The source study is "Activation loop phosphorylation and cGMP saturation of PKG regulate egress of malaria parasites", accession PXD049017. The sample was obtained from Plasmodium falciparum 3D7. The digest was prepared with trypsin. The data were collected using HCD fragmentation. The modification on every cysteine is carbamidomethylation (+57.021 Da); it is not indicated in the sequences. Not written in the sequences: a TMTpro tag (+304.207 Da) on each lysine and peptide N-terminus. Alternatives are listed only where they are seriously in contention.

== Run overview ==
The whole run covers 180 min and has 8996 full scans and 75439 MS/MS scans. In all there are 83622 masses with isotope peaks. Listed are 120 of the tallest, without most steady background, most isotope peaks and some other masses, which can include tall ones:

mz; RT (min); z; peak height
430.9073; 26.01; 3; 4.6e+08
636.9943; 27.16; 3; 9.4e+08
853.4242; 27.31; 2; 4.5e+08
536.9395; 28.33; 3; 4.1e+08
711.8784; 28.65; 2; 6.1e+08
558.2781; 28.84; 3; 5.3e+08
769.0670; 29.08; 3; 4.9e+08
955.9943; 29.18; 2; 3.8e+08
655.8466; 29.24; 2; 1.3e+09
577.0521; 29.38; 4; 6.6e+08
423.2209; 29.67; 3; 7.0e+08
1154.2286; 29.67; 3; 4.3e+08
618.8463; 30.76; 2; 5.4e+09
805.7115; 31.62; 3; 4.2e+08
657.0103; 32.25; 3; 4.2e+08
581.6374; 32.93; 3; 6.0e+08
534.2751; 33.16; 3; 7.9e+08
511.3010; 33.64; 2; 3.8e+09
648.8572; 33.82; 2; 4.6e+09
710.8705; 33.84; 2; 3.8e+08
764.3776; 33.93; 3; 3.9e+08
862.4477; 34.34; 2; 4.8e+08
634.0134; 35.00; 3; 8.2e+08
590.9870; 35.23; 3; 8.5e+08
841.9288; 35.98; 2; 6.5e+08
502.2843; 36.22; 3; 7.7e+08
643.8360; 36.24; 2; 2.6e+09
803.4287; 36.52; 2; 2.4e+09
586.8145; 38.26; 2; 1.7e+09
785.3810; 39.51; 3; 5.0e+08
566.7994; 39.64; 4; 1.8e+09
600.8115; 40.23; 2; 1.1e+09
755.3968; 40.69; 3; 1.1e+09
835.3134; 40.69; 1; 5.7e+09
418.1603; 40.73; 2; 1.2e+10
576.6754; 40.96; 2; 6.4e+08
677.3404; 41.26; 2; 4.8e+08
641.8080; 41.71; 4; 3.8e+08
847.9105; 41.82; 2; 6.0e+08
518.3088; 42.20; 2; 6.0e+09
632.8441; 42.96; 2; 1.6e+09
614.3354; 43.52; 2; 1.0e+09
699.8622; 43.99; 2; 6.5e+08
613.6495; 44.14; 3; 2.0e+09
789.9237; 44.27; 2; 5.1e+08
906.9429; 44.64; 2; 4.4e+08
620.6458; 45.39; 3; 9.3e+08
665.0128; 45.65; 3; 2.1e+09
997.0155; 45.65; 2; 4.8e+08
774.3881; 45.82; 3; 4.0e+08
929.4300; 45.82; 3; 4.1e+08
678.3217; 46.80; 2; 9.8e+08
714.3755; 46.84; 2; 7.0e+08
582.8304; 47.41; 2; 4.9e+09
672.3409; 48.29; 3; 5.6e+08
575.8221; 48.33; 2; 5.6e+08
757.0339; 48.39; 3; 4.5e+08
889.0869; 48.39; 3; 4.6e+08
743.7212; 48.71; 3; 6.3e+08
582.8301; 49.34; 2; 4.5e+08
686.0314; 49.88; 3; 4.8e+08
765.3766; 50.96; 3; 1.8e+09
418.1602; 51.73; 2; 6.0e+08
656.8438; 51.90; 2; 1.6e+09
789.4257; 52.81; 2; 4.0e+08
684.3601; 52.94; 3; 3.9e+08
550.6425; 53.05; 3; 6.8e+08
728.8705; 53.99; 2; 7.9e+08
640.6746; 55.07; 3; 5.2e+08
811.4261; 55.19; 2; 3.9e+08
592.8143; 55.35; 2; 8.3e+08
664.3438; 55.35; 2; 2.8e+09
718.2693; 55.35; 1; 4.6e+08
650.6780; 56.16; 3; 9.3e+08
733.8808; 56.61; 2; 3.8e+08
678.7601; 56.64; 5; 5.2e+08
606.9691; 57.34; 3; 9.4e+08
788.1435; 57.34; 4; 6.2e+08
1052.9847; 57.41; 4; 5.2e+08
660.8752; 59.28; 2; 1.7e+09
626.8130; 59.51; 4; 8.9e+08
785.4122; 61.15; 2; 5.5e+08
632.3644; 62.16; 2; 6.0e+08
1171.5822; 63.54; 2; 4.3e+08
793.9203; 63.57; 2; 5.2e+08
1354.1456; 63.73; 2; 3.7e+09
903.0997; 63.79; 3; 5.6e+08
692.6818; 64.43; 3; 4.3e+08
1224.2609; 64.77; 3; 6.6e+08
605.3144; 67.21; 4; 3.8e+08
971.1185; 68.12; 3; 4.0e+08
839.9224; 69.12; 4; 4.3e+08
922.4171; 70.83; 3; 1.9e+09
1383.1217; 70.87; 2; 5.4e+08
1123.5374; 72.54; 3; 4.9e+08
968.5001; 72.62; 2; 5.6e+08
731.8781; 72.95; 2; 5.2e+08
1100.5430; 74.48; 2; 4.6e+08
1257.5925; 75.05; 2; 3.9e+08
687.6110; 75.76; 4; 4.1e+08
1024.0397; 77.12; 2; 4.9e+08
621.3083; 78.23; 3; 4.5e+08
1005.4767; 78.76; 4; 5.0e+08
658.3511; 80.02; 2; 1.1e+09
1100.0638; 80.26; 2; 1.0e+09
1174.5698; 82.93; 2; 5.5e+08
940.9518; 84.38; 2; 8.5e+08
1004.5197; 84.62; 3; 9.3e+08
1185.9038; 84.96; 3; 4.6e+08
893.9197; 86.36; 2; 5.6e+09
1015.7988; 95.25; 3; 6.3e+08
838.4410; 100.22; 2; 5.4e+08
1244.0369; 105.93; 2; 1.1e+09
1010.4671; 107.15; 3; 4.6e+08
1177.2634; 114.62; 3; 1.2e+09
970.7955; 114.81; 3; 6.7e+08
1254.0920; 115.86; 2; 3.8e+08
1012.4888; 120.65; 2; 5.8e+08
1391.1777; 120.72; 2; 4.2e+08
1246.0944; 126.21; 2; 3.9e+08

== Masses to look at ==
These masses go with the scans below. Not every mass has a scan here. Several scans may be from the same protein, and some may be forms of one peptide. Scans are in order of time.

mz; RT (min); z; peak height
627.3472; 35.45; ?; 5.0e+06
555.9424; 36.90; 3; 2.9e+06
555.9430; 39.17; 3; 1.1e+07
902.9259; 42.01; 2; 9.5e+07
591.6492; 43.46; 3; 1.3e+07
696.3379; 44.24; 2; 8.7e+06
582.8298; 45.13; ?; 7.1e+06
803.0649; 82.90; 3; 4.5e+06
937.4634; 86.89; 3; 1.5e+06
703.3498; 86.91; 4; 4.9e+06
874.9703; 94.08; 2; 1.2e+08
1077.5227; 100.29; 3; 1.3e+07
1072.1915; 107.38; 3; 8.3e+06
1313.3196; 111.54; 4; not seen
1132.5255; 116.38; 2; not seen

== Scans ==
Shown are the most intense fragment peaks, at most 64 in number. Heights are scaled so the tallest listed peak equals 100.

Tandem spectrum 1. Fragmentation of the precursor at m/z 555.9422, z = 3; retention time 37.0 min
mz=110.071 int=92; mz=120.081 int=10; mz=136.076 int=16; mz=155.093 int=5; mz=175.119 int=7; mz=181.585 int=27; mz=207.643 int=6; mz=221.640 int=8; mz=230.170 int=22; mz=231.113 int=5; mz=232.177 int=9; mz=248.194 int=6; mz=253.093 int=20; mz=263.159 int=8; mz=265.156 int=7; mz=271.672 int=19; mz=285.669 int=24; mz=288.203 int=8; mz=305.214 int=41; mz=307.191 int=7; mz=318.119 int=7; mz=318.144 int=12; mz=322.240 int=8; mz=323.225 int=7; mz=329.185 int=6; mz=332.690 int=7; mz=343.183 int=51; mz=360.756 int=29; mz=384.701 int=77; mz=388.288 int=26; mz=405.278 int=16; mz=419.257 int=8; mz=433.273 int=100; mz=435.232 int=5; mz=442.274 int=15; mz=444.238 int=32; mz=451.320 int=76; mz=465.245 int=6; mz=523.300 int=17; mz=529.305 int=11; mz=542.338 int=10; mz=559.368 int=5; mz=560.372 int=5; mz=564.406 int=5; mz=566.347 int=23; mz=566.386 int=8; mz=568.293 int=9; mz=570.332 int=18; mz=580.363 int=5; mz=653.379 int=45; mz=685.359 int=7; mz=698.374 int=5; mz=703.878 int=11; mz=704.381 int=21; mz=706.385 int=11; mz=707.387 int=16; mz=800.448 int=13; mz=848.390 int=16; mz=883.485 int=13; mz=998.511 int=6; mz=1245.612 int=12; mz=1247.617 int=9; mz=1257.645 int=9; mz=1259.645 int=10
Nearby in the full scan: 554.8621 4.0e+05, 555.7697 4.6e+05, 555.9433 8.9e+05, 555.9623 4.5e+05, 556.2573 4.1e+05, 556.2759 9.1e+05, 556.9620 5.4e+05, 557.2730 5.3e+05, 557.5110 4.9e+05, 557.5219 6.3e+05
Best candidate: QHDT[Phospho]FSDK
Estimated confidence: near certain, 99%
From: V-type proton ATPase subunit a, putative (PF3D7_0806800, Q8IAQ8)
Assigned peaks: {"immonium H": 110.071, "immonium F": 120.081, "int HD": 253.093, "b2^2+": 285.669, "tag ion": 305.214, "b3^2+": 343.183, "b4-H3PO4^2+": 384.701, "a1": 405.278, "b1": 433.273, "y1": 451.320, "a2": 542.338, "y2": 566.347, "y7-H3PO4^2+": 568.293, "b2": 570.332, "y3": 653.379, "b3": 685.359, "y4": 800.448, "y5-H3PO4": 883.485, "y6-H3PO4": 998.511}

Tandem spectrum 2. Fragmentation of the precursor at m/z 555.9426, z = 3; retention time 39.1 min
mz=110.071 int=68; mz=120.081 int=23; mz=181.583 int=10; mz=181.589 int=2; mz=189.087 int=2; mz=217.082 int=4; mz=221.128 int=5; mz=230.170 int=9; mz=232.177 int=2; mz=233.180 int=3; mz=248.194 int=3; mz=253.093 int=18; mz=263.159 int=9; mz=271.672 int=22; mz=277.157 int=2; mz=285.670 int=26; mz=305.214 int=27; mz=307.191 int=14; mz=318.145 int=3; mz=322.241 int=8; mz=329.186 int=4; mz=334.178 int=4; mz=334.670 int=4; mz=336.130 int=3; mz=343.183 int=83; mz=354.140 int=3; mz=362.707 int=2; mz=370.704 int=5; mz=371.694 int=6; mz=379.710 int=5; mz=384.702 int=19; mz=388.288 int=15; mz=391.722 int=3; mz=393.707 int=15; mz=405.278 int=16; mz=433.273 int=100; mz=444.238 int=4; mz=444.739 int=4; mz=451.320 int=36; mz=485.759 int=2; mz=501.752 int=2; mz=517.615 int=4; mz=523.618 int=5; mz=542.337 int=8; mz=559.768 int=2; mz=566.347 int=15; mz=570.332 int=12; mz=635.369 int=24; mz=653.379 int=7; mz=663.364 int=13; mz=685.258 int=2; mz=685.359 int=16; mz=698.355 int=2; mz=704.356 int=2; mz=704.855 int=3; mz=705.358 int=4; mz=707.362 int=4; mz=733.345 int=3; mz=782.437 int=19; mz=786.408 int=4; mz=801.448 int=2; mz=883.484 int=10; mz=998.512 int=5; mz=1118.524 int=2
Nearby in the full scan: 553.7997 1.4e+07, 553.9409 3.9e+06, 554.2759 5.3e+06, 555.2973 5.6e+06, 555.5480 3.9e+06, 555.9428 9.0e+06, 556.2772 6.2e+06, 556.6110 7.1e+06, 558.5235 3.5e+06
The same precursor as scan 1, but 2 min later. A modification may sit on another residue here, which would move the fragments between the two sites. Shared peaks include scan 1's b1, b2, b2^2+, b3, b3^2+, y1 and y2.
Best candidate: QHDTFS[Phospho]DK
Estimated confidence: near certain, 99%
From: V-type proton ATPase subunit a, putative (PF3D7_0806800, Q8IAQ8)
Assigned peaks: {"immonium H": 110.071, "immonium F": 120.081, "int DT-CO": 189.087, "int DT": 217.082, "int HD": 253.093, "b2-NH3^2+": 277.157, "b2^2+": 285.670, "tag ion": 305.214, "b3-H2O^2+": 334.178, "b3-NH3^2+": 334.670, "int HDT-H2O": 336.130, "b3^2+": 343.183, "int HDT": 354.140, "b4-H2O^2+": 384.702, "y4-H3PO4^2+": 391.722, "b4^2+": 393.707, "a1": 405.278, "b1": 433.273, "y1": 451.320, "b6-H3PO4^2+": 501.752, "a2": 542.337, "y2": 566.347, "b2": 570.332, "y3-H3PO4": 635.369, "b3": 685.359, "y3": 733.345, "y4-H3PO4": 782.437, "b4": 786.408, "y5-H3PO4": 883.484, "y6-H3PO4": 998.512}

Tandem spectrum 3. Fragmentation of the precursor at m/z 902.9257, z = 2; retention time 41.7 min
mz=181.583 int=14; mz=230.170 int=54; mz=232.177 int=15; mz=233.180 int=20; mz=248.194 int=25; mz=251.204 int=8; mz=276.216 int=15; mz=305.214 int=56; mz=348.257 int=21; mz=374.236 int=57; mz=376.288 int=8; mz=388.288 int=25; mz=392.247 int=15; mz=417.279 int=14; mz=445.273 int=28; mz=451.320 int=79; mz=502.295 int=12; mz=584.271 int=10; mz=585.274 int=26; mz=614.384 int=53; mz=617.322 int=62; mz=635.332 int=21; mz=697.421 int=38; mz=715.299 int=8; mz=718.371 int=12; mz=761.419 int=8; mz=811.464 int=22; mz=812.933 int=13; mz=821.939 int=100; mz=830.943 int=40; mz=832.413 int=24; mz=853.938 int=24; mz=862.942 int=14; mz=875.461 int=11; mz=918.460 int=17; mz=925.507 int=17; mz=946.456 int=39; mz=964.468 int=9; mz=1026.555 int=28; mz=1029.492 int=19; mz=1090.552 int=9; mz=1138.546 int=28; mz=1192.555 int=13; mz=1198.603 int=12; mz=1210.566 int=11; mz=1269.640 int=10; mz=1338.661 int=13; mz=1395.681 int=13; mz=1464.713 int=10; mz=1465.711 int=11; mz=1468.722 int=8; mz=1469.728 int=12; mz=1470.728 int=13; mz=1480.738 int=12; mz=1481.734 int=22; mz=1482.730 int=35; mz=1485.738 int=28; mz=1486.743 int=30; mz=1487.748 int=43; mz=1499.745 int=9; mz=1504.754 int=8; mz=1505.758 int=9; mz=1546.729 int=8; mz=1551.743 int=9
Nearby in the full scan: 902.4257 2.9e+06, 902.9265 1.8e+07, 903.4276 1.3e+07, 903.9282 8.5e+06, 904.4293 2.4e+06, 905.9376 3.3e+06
Best candidate: S[Phospho]AGDTNNM[Oxidation]YK
Estimated confidence: near certain, 99%
From: V-type proton ATPase subunit a, putative (PF3D7_0806800, Q8IAQ8)
Assigned peaks: {"tag ion": 305.214, "b2-H3PO4": 445.273, "y1": 451.320, "b3-H3PO4": 502.295, "y2": 614.384, "b4-H3PO4": 617.322, "y3-CH4SO": 697.421, "b4": 715.299, "b5-H3PO4": 718.371, "y3": 761.419, "y4-CH4SO": 811.464, "b6-H3PO4": 832.413, "precursor-H3PO4^2+": 853.938, "y4": 875.461, "y5-CH4SO": 925.507, "b7-H3PO4": 946.456, "y6-CH4SO": 1026.555, "y6": 1090.552, "y8-CH4SO": 1198.603, "y9-CH4SO": 1269.640}

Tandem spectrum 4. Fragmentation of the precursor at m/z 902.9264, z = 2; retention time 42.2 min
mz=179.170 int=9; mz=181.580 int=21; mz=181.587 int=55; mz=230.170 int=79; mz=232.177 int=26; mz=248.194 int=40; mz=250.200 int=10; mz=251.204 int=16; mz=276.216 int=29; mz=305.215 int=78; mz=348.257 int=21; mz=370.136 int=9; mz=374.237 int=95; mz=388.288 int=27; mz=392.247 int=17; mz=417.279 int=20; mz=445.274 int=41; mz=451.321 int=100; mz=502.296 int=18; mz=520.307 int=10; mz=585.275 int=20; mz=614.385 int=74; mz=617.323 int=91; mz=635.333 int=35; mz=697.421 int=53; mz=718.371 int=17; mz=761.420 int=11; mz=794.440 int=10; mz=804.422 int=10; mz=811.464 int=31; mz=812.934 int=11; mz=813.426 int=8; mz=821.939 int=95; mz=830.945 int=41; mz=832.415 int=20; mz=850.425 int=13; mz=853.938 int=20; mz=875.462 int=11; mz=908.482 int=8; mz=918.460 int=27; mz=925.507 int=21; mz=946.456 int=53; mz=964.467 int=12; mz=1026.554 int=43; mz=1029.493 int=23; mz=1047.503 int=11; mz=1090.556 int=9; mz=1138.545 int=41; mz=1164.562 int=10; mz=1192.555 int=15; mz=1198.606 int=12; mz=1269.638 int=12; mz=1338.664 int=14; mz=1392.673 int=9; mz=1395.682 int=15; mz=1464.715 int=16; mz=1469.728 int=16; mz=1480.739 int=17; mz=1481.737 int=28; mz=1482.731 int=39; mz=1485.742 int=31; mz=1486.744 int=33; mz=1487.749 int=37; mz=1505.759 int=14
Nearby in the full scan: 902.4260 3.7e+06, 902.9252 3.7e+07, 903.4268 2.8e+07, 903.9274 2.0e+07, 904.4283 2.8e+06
The same precursor as scan 3. Shared peaks include that scan's y1, y2, y3, y4 and y6.
Best candidate: S[Phospho]AGDTNNM[Oxidation]YK
Estimated confidence: likely, 75%
Next best: SAGDT[Phospho]NNM[Oxidation]YK - long shot, 25%
These differ only in where the modification sits.
From: V-type proton ATPase subunit a, putative (PF3D7_0806800, Q8IAQ8)
Assigned peaks, assuming the first: {"tag ion": 305.215, "b2-H3PO4": 445.274, "y1": 451.321, "b3-H3PO4": 502.296, "y2": 614.385, "b4-H3PO4": 617.323, "y3-CH4SO": 697.421, "b5-H3PO4": 718.371, "y3": 761.420, "y4-CH4SO": 811.464, "b6-H3PO4": 832.415, "precursor-H3PO4^2+": 853.938, "y4": 875.462, "y5-CH4SO": 925.507, "b7-H3PO4": 946.456, "y6-CH4SO": 1026.554, "y6": 1090.556, "y8-CH4SO": 1198.606, "y9-CH4SO": 1269.638}

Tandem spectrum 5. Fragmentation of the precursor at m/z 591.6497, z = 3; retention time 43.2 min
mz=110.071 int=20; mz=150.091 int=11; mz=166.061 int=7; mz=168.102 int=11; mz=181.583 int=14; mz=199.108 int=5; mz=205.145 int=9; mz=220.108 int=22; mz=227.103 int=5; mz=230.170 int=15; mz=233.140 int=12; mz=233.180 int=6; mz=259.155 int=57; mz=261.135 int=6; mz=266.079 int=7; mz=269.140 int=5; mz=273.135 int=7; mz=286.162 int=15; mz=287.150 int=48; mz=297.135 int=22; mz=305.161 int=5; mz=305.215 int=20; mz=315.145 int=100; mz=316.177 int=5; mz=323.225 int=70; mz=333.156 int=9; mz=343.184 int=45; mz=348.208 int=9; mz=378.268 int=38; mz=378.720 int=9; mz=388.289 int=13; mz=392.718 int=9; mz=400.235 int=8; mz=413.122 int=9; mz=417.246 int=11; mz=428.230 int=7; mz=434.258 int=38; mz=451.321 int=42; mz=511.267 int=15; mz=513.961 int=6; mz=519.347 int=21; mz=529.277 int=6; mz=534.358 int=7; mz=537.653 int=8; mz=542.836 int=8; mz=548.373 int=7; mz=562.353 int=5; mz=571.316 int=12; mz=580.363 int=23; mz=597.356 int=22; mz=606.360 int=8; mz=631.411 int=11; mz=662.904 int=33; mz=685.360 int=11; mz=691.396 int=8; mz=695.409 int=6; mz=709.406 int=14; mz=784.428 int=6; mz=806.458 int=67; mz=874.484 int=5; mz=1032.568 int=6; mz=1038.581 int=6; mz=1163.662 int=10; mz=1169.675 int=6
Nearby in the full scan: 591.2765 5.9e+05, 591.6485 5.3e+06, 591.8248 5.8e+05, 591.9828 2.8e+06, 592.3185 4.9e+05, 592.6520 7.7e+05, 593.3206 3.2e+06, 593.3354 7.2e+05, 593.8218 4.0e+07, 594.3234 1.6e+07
Best candidate: EHNVIT[Phospho]PM[Oxidation]K
Estimated confidence: very likely, 90%
From: inorganic diphosphatase (PF3D7_0316300.2, C0H477)
Assigned peaks: {"immonium H": 110.071, "b2^2+": 286.162, "tag ion": 305.215, "b3^2+": 343.184, "y3^2+": 348.208, "b4^2+": 392.718, "b1": 434.258, "y1": 451.321, "y2-CH4SO": 534.358, "b2": 571.316, "y3-CH4SO": 631.411, "b3": 685.360, "y3": 695.409, "b4": 784.428}

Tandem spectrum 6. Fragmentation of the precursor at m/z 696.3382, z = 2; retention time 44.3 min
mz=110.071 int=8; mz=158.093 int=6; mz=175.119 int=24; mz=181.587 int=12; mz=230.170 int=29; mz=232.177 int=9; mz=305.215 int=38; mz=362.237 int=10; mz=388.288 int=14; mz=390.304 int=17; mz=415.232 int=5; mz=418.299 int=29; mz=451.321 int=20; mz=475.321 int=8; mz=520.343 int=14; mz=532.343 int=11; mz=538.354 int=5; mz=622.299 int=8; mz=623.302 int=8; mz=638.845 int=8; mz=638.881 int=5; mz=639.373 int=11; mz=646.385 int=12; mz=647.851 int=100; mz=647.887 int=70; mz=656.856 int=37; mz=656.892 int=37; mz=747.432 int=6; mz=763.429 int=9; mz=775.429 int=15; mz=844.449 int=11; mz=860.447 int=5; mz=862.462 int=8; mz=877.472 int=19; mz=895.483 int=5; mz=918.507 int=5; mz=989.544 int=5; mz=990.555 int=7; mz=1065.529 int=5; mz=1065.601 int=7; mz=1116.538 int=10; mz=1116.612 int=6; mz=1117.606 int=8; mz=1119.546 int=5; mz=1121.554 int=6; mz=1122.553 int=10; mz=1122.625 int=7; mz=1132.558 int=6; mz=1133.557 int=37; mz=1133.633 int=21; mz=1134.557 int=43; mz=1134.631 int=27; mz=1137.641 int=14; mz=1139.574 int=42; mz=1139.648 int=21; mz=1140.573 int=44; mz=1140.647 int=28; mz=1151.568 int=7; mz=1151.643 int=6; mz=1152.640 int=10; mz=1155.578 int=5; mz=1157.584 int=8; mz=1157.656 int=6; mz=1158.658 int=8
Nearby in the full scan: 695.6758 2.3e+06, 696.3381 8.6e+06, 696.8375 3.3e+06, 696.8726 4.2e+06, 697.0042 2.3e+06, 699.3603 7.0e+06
Best candidate: GLQS[Phospho]SSAAMR
Estimated confidence: very likely, 85%
Next best: none of these - long shot, 15%
From: V-type proton ATPase subunit a, putative (PF3D7_0806800, Q8IAQ8)
Assigned peaks: {"y1-NH3": 158.093, "y1": 175.119, "tag ion": 305.215, "b1": 362.237, "b2": 475.321, "y6": 622.299}

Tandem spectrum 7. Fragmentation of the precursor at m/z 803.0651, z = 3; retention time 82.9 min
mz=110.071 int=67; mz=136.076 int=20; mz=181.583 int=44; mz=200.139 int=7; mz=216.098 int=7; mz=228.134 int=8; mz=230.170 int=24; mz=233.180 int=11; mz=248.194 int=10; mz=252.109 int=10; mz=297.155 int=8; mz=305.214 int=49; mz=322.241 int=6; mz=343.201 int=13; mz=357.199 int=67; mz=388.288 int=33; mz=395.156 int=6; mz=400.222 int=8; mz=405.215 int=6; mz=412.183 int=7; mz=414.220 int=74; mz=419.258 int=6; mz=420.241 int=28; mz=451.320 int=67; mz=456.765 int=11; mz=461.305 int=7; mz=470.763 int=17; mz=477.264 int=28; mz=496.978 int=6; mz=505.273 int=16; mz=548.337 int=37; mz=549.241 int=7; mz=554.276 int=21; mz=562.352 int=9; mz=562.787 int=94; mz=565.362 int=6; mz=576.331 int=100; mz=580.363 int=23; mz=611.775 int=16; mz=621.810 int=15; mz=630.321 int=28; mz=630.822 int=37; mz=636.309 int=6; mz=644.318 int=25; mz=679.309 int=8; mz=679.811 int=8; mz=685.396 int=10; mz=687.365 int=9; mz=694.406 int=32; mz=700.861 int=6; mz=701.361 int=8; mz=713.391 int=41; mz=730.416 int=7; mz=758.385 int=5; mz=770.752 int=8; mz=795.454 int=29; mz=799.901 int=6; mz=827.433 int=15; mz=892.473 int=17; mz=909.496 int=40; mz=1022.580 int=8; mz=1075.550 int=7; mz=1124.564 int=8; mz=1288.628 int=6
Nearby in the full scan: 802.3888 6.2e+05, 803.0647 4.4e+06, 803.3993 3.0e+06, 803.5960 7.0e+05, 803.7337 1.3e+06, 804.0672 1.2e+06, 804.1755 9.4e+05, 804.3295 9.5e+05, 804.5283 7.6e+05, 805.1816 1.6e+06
Best candidate: DGVHNIS[Phospho]DYINTNEK
Estimated confidence: near certain, 99%
From: Uncharacterized protein (PF3D7_1140900, Q8IHV6)
Assigned peaks: {"immonium H": 110.071, "immonium Y": 136.076, "int NI-CO": 200.139, "int NT": 216.098, "int NI": 228.134, "int HN": 252.109, "tag ion": 305.214, "b4^2+": 357.199, "b5-H2O^2+": 405.215, "b5^2+": 414.220, "b1": 420.241, "y1": 451.320, "b6^2+": 470.763, "b2": 477.264, "b7-H3PO4^2+": 505.273, "a3": 548.337, "y2-H2O": 562.352, "b8-H3PO4^2+": 562.787, "b3": 576.331, "y2": 580.363, "b8^2+": 611.775, "b9-H3PO4^2+": 644.318, "a4": 685.396, "y3": 694.406, "b10-H3PO4^2+": 700.861, "b10-H3PO4^2+ iso1": 701.361, "b4": 713.391, "y4": 795.454, "b5": 827.433, "y5-NH3": 892.473, "y5": 909.496, "y6": 1022.580, "b8-H3PO4": 1124.564}

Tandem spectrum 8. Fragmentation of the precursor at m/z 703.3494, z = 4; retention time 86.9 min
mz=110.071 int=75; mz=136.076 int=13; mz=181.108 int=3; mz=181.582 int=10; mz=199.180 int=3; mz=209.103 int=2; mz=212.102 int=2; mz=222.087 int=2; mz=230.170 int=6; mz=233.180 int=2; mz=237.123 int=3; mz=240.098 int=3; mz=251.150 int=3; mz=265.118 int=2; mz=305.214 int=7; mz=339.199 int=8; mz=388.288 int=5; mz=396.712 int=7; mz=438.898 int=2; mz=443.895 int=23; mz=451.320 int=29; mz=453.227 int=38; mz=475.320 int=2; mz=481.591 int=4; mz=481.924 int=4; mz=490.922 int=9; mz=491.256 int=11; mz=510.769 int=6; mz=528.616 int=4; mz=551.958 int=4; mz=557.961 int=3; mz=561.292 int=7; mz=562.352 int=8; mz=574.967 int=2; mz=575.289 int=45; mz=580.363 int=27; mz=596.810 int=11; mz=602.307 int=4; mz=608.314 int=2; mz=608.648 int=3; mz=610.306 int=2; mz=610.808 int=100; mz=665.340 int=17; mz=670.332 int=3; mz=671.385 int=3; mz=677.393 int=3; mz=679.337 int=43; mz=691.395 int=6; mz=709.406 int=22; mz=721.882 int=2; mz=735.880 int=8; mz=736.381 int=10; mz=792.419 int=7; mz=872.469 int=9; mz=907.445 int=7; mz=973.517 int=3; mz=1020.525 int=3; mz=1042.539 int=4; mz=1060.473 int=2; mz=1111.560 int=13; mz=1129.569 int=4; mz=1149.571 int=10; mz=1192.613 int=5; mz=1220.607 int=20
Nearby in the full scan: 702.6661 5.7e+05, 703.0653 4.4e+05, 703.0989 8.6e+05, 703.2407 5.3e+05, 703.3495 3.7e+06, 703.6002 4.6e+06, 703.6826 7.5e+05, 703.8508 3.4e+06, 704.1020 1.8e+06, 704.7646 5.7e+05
Best candidate: RTDDDIEAHLLSS[Phospho]TYEEK
Estimated confidence: toss-up, 60%
Next best: RTDDDIEAHLLS[Phospho]STYEEK - long shot, 35%
These differ only in where the modification sits.
From: V-type proton ATPase subunit a, putative (PF3D7_0806800, Q8IAQ8)
Assigned peaks, assuming the first: {"immonium H": 110.071, "immonium Y": 136.076, "int AH-CO": 181.108, "int AH": 209.103, "int TY-CO": 237.123, "int HL": 251.150, "int TY": 265.118, "tag ion": 305.214, "b3^2+": 339.199, "b4^2+": 396.712, "y1": 451.320, "b9^3+": 453.227, "b10^3+": 490.922, "b10^3+ iso1": 491.256, "b6^2+": 510.769, "b11^3+": 528.616, "y2-H2O": 562.352, "b7^2+": 575.289, "y2": 580.363, "b8^2+": 610.808, "b9-H2O^2+": 670.332, "b3": 677.393, "b9^2+": 679.337, "y3-H2O": 691.395, "y3": 709.406, "b10^2+": 735.880, "b10^2+ iso1": 736.381, "b4": 792.419, "y4": 872.469, "b5": 907.445, "y5": 973.517, "b6": 1020.525, "y6-H3PO4": 1042.539, "y7-H3PO4": 1129.569, "b7": 1149.571, "a8": 1192.613, "b8": 1220.607}

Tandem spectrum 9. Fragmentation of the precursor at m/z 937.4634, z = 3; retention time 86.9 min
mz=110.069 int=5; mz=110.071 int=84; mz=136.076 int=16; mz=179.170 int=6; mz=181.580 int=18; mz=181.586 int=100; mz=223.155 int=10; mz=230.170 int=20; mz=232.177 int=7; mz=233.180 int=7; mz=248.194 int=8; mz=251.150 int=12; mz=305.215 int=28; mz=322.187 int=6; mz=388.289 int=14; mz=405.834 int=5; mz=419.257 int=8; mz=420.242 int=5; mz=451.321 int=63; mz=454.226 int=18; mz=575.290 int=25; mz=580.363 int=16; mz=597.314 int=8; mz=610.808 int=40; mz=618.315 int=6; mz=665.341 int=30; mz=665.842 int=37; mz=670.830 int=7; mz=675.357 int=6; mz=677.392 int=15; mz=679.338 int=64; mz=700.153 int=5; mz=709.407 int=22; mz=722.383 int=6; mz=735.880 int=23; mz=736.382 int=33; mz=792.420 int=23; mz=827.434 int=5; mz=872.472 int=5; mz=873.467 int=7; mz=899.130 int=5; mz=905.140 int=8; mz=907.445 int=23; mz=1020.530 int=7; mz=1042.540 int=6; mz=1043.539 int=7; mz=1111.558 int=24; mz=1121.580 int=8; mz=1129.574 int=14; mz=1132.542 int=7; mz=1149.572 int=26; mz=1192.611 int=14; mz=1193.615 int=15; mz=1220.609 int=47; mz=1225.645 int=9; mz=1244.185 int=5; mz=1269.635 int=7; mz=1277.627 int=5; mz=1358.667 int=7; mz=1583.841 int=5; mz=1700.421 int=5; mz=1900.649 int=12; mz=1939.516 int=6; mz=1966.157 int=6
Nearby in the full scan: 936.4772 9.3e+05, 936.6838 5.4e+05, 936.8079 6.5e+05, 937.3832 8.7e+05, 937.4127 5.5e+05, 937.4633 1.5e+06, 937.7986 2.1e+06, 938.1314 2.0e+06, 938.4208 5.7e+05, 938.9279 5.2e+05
Best candidate: RTDDDIEAHLLSS[Phospho]TYEEK
Estimated confidence: toss-up, 45%
Next best: RTDDDIEAHLLSST[Phospho]YEEK - long shot, 35%; RTDDDIEAHLLS[Phospho]STYEEK - long shot, 15%
These differ only in where the modification sits.
From: V-type proton ATPase subunit a, putative (PF3D7_0806800, Q8IAQ8)
Assigned peaks, assuming the first: {"immonium H": 110.071, "immonium Y": 136.076, "int HL-CO": 223.155, "int HL": 251.150, "tag ion": 305.215, "int AHL": 322.187, "y1": 451.321, "b5^2+": 454.226, "b7^2+": 575.290, "y2": 580.363, "b8^2+": 610.808, "b3": 677.392, "b9^2+": 679.338, "y3": 709.407, "b10^2+": 735.880, "b10^2+ iso1": 736.382, "b4": 792.420, "y4": 872.472, "b5": 907.445, "b6": 1020.530, "y6-H3PO4": 1042.540, "y6-H3PO4 iso1": 1043.539, "a7": 1121.580, "y7-H3PO4": 1129.574, "b7-NH3": 1132.542, "b7": 1149.572, "a8": 1192.611, "a8 iso1": 1193.615, "b8": 1220.609, "b11": 1583.841}

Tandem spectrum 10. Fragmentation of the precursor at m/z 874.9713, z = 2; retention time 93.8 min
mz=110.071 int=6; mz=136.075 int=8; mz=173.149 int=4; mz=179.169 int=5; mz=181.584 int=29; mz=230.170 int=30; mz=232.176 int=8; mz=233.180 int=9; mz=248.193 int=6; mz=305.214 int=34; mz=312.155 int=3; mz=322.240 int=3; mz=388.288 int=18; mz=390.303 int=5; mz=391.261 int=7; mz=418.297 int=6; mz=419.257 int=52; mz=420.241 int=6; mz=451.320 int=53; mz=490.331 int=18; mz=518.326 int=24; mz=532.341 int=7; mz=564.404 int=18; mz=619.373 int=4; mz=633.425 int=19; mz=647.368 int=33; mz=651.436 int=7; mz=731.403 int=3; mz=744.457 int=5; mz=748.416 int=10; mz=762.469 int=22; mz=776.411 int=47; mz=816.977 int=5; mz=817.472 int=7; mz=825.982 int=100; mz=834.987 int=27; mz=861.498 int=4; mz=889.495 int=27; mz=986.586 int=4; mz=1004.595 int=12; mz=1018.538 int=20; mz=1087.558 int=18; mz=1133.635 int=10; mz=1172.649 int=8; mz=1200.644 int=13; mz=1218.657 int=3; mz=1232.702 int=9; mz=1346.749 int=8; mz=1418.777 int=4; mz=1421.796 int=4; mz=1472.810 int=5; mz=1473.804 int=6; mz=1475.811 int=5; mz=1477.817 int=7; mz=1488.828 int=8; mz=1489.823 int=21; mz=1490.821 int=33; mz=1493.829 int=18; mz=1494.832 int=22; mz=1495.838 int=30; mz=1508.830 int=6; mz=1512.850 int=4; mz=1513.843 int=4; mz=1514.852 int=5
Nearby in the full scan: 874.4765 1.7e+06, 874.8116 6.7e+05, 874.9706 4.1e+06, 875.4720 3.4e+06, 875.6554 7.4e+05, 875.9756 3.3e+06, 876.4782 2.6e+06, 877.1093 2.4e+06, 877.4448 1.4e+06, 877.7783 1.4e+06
Best candidate: NVEELES[Phospho]LK
Estimated confidence: near certain, 99%
From: V-type proton ATPase subunit a, putative (PF3D7_0806800, Q8IAQ8)
Assigned peaks: {"tag ion": 305.214, "a1": 391.261, "b1": 419.257, "y1": 451.320, "a2": 490.331, "b2": 518.326, "y2": 564.404, "a3": 619.373, "y3-H3PO4": 633.425, "b3": 647.368, "y3": 731.403, "a4": 748.416, "y4-H3PO4": 762.469, "b4": 776.411, "precursor-H3PO4^2+": 825.982, "a5": 861.498, "b5": 889.495, "y6-H3PO4": 1004.595, "b6": 1018.538, "b7-H3PO4": 1087.558, "y7-H3PO4": 1133.635, "b8-H3PO4": 1200.644, "y8-H3PO4": 1232.702}

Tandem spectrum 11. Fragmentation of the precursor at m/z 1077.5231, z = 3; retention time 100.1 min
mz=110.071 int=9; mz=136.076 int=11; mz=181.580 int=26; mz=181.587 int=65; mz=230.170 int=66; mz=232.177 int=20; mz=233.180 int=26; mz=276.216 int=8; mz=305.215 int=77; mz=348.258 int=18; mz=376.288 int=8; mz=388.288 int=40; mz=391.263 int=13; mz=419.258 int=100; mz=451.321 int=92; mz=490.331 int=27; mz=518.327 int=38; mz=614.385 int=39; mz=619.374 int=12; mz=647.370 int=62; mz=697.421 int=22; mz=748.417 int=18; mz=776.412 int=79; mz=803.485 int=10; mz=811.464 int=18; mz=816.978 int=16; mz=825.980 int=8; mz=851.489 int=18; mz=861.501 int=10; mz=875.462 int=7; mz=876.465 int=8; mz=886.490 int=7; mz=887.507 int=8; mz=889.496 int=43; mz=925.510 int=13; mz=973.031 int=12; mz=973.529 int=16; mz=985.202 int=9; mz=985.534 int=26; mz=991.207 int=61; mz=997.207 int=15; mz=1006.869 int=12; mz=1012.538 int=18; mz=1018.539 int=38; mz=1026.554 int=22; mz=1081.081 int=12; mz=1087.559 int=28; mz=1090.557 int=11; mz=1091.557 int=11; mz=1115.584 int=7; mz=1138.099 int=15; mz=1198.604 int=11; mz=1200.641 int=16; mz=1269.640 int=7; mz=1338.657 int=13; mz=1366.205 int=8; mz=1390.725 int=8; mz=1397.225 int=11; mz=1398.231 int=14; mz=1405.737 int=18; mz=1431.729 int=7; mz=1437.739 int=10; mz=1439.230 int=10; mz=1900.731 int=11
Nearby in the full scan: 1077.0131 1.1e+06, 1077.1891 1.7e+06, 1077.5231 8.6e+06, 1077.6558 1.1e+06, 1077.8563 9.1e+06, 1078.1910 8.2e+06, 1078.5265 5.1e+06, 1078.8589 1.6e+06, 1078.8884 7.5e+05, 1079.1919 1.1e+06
Relative to scan 3, the neutral mass is about 1425.71 Da heavier. Recurring here: scan 3's y1, y2, y4 and y6.
Best candidate: NVEELES[Phospho]LKS[Phospho]AGDTNNM[Oxidation]YK
Estimated confidence: very likely, 90%
Next best: NVEELES[Phospho]LKSAGDT[Phospho]NNM[Oxidation]YK - long shot, 5%
These differ only in where the modification sits.
From: V-type proton ATPase subunit a, putative (PF3D7_0806800, Q8IAQ8)
Assigned peaks, assuming the first: {"immonium Y": 136.076, "tag ion": 305.215, "a1": 391.263, "b1": 419.258, "y1": 451.321, "a2": 490.331, "b2": 518.327, "y2": 614.385, "a3": 619.374, "b3": 647.370, "y3-CH4SO": 697.421, "a4": 748.417, "b4": 776.412, "y4-CH4SO": 811.464, "b9-H3PO4^2+": 816.978, "a5": 861.501, "y4": 875.462, "y4 iso1": 876.465, "b5": 889.496, "y5-CH4SO": 925.510, "b6": 1018.539, "y6-CH4SO": 1026.554, "b7-H3PO4": 1087.559, "y6": 1090.557, "y6 iso1": 1091.557, "y8-CH4SO": 1198.604, "b8-H3PO4": 1200.641, "y9-CH4SO": 1269.640}

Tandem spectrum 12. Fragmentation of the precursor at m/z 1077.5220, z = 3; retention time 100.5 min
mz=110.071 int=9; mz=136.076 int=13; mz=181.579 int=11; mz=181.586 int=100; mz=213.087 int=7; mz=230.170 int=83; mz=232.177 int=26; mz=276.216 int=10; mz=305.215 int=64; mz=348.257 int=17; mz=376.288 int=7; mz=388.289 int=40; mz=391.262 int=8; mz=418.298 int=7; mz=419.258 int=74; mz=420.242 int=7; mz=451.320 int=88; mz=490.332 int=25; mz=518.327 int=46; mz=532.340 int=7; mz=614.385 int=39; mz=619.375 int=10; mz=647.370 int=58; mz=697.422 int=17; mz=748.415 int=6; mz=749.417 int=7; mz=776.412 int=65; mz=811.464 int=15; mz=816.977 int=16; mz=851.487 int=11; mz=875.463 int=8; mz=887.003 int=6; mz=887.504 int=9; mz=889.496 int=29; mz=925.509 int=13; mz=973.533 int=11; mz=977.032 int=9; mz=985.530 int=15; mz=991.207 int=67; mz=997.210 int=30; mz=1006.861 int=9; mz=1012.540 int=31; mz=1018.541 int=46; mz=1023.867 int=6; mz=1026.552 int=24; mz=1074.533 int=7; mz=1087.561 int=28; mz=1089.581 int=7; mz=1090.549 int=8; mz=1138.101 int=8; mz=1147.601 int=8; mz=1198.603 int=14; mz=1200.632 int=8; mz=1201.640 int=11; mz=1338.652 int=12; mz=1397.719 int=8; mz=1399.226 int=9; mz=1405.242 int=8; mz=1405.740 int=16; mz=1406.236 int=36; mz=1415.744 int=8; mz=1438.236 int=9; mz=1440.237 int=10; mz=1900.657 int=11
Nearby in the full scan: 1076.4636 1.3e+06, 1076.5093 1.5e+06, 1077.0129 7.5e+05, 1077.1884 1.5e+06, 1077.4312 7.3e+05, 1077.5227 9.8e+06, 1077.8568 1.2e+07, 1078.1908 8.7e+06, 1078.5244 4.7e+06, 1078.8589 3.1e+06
Same precursor as scan 11 and at about the same time. Recurring here: scan 11's b3, b4, b5, b6, y1, y2, y4 and y6.
Best candidate: NVEELES[Phospho]LKS[Phospho]AGDTNNM[Oxidation]YK
Estimated confidence: very likely, 90%
Next best: NVEELES[Phospho]LKSAGDT[Phospho]NNM[Oxidation]YK - long shot, 10%
These differ only in where the modification sits.
From: V-type proton ATPase subunit a, putative (PF3D7_0806800, Q8IAQ8)
Assigned peaks, assuming the first: {"immonium Y": 136.076, "tag ion": 305.215, "a1": 391.262, "b1": 419.258, "y1": 451.320, "a2": 490.332, "b2": 518.327, "y2": 614.385, "a3": 619.375, "b3": 647.370, "y3-CH4SO": 697.422, "a4": 748.415, "b4": 776.412, "y4-CH4SO": 811.464, "b9-H3PO4^2+": 816.977, "y4": 875.463, "b5": 889.496, "y5-CH4SO": 925.509, "b6": 1018.541, "y6-CH4SO": 1026.552, "b7-H3PO4": 1087.561, "y6": 1090.549, "y8-CH4SO": 1198.603}

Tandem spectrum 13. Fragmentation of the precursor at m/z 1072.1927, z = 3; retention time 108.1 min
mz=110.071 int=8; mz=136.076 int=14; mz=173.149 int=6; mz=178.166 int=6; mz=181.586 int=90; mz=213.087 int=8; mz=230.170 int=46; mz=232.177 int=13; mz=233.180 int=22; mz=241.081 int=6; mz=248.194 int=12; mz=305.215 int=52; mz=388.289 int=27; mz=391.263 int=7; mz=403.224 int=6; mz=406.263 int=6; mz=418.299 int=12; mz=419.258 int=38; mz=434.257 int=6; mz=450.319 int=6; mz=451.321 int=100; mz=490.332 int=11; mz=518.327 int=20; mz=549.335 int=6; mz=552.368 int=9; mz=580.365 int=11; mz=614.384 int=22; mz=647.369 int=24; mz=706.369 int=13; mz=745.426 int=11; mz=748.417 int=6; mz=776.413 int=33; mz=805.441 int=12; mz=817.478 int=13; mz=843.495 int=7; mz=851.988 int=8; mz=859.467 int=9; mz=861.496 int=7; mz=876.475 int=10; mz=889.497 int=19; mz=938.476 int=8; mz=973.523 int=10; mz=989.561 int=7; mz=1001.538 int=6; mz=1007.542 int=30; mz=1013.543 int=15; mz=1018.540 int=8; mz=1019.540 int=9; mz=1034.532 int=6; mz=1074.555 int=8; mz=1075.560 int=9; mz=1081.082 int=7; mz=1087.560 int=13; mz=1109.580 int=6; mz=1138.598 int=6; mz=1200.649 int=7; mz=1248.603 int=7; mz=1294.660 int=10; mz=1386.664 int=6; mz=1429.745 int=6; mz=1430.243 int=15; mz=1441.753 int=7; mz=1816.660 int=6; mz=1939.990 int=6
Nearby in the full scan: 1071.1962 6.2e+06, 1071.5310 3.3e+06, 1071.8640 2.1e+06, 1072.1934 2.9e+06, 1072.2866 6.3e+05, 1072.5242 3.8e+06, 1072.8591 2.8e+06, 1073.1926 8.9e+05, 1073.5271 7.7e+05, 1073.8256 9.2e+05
Relative to scan 12, the neutral mass is about 15.99 Da lighter. The peaks in common include that scan's b1, b2, b3, b4, b5, b6, y1 and y2. Shifted by that mass: scan 12's y4 to 859.467, y6 to 1074.555.
Best candidate: NVEELES[Phospho]LKS[Phospho]AGDTNNMYK
Estimated confidence: very likely, 95%
From: V-type proton ATPase subunit a, putative (PF3D7_0806800, Q8IAQ8)
Assigned peaks: {"immonium Y": 136.076, "tag ion": 305.215, "a1": 391.263, "b1": 419.258, "y1": 451.321, "a2": 490.332, "b2": 518.327, "y2": 614.384, "b3": 647.369, "y3": 745.426, "a4": 748.417, "b4": 776.413, "y4": 859.467, "a5": 861.496, "b5": 889.497, "b6": 1018.540, "b6 iso1": 1019.540, "y6": 1074.555, "y6 iso1": 1075.560, "b7-H3PO4": 1087.560, "b8-H3PO4": 1200.649, "y10-H3PO4": 1386.664}

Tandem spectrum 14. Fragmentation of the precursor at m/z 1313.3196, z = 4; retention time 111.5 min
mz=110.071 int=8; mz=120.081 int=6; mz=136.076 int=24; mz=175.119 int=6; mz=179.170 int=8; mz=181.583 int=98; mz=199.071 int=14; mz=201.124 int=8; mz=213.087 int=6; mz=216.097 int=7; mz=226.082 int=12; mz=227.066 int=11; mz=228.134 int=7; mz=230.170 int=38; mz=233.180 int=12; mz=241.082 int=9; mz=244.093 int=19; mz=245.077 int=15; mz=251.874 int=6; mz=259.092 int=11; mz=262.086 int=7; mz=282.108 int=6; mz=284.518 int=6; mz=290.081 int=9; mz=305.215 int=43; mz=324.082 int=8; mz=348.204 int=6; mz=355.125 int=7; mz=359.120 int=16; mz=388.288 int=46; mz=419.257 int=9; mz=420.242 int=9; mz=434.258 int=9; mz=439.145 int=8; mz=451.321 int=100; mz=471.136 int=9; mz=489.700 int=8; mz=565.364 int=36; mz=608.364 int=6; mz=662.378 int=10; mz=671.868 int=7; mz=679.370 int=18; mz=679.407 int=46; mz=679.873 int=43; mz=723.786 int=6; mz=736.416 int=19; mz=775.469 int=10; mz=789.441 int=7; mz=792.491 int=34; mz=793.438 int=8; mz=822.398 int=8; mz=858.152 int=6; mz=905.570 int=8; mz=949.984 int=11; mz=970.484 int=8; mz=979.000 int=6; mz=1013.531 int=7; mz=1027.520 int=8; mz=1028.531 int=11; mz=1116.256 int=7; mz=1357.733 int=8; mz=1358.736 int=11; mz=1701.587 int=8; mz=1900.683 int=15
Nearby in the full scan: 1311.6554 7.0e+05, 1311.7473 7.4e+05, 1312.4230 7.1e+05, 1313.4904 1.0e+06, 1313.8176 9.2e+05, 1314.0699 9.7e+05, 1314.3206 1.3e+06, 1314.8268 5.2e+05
Best candidate: no reliable match

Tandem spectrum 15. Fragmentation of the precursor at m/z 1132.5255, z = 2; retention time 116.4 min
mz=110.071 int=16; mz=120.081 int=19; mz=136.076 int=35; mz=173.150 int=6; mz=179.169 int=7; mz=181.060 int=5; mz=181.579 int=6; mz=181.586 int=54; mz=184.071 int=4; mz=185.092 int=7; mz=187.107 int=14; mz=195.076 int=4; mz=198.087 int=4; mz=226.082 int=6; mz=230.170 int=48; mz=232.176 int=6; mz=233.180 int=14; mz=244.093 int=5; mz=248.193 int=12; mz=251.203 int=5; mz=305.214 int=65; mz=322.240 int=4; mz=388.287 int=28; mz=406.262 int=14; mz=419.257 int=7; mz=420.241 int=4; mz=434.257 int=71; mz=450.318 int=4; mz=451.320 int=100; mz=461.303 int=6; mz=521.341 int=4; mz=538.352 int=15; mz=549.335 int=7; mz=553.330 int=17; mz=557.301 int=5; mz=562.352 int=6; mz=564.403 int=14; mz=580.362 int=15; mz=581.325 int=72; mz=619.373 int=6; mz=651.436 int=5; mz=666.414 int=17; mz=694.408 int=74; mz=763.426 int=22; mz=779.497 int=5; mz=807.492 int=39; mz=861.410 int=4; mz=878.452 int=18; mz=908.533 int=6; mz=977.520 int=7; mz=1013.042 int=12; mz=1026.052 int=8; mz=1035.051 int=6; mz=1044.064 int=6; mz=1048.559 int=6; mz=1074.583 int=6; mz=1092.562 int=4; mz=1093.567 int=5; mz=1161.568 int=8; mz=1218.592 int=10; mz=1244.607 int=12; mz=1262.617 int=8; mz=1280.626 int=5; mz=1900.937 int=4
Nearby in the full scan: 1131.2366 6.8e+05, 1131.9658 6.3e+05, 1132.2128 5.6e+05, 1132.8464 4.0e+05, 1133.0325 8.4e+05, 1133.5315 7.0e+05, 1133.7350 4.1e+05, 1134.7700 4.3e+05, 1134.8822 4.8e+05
Best candidate: unknown

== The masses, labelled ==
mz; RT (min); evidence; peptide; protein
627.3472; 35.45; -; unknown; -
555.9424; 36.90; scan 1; QHDT[Phospho]FSDK; V-type proton ATPase subunit a, putative (Q8IAQ8)
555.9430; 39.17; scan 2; QHDTFS[Phospho]DK; V-type proton ATPase subunit a, putative (Q8IAQ8)
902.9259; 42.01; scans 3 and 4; S[Phospho]AGDTNNM[Oxidation]YK; V-type proton ATPase subunit a, putative (Q8IAQ8)
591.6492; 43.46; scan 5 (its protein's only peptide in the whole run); EHNVIT[Phospho]PM[Oxidation]K; inorganic diphosphatase (C0H477) (rests on one peptide)
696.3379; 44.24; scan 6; GLQS[Phospho]SSAAMR; V-type proton ATPase subunit a, putative (Q8IAQ8)
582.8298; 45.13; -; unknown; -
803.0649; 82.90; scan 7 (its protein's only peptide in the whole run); DGVHNIS[Phospho]DYINTNEK; Uncharacterized protein (Q8IHV6) (rests on one peptide)
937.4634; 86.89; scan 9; RTDDDIEAHLLSS[Phospho]TYEEK (site uncertain); V-type proton ATPase subunit a, putative (Q8IAQ8)
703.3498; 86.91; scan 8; RTDDDIEAHLLSS[Phospho]TYEEK (site uncertain); V-type proton ATPase subunit a, putative (Q8IAQ8)
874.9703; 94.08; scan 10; NVEELES[Phospho]LK; V-type proton ATPase subunit a, putative (Q8IAQ8)
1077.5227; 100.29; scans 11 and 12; NVEELES[Phospho]LKS[Phospho]AGDTNNM[Oxidation]YK (site uncertain); V-type proton ATPase subunit a, putative (Q8IAQ8)
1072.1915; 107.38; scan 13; NVEELES[Phospho]LKS[Phospho]AGDTNNMYK; V-type proton ATPase subunit a, putative (Q8IAQ8)
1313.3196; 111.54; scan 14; unknown; -
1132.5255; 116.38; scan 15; unknown; -

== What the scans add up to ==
- Scans 1, 2, 3, 4, 6, 8, 9, 10, 11, 12 and 13: 6 peptides of V-type proton ATPase subunit a, putative (PF3D7_0806800, Q8IAQ8). These scans cover residues 247-265, 269-276 and 889-916 of its 1053 residues.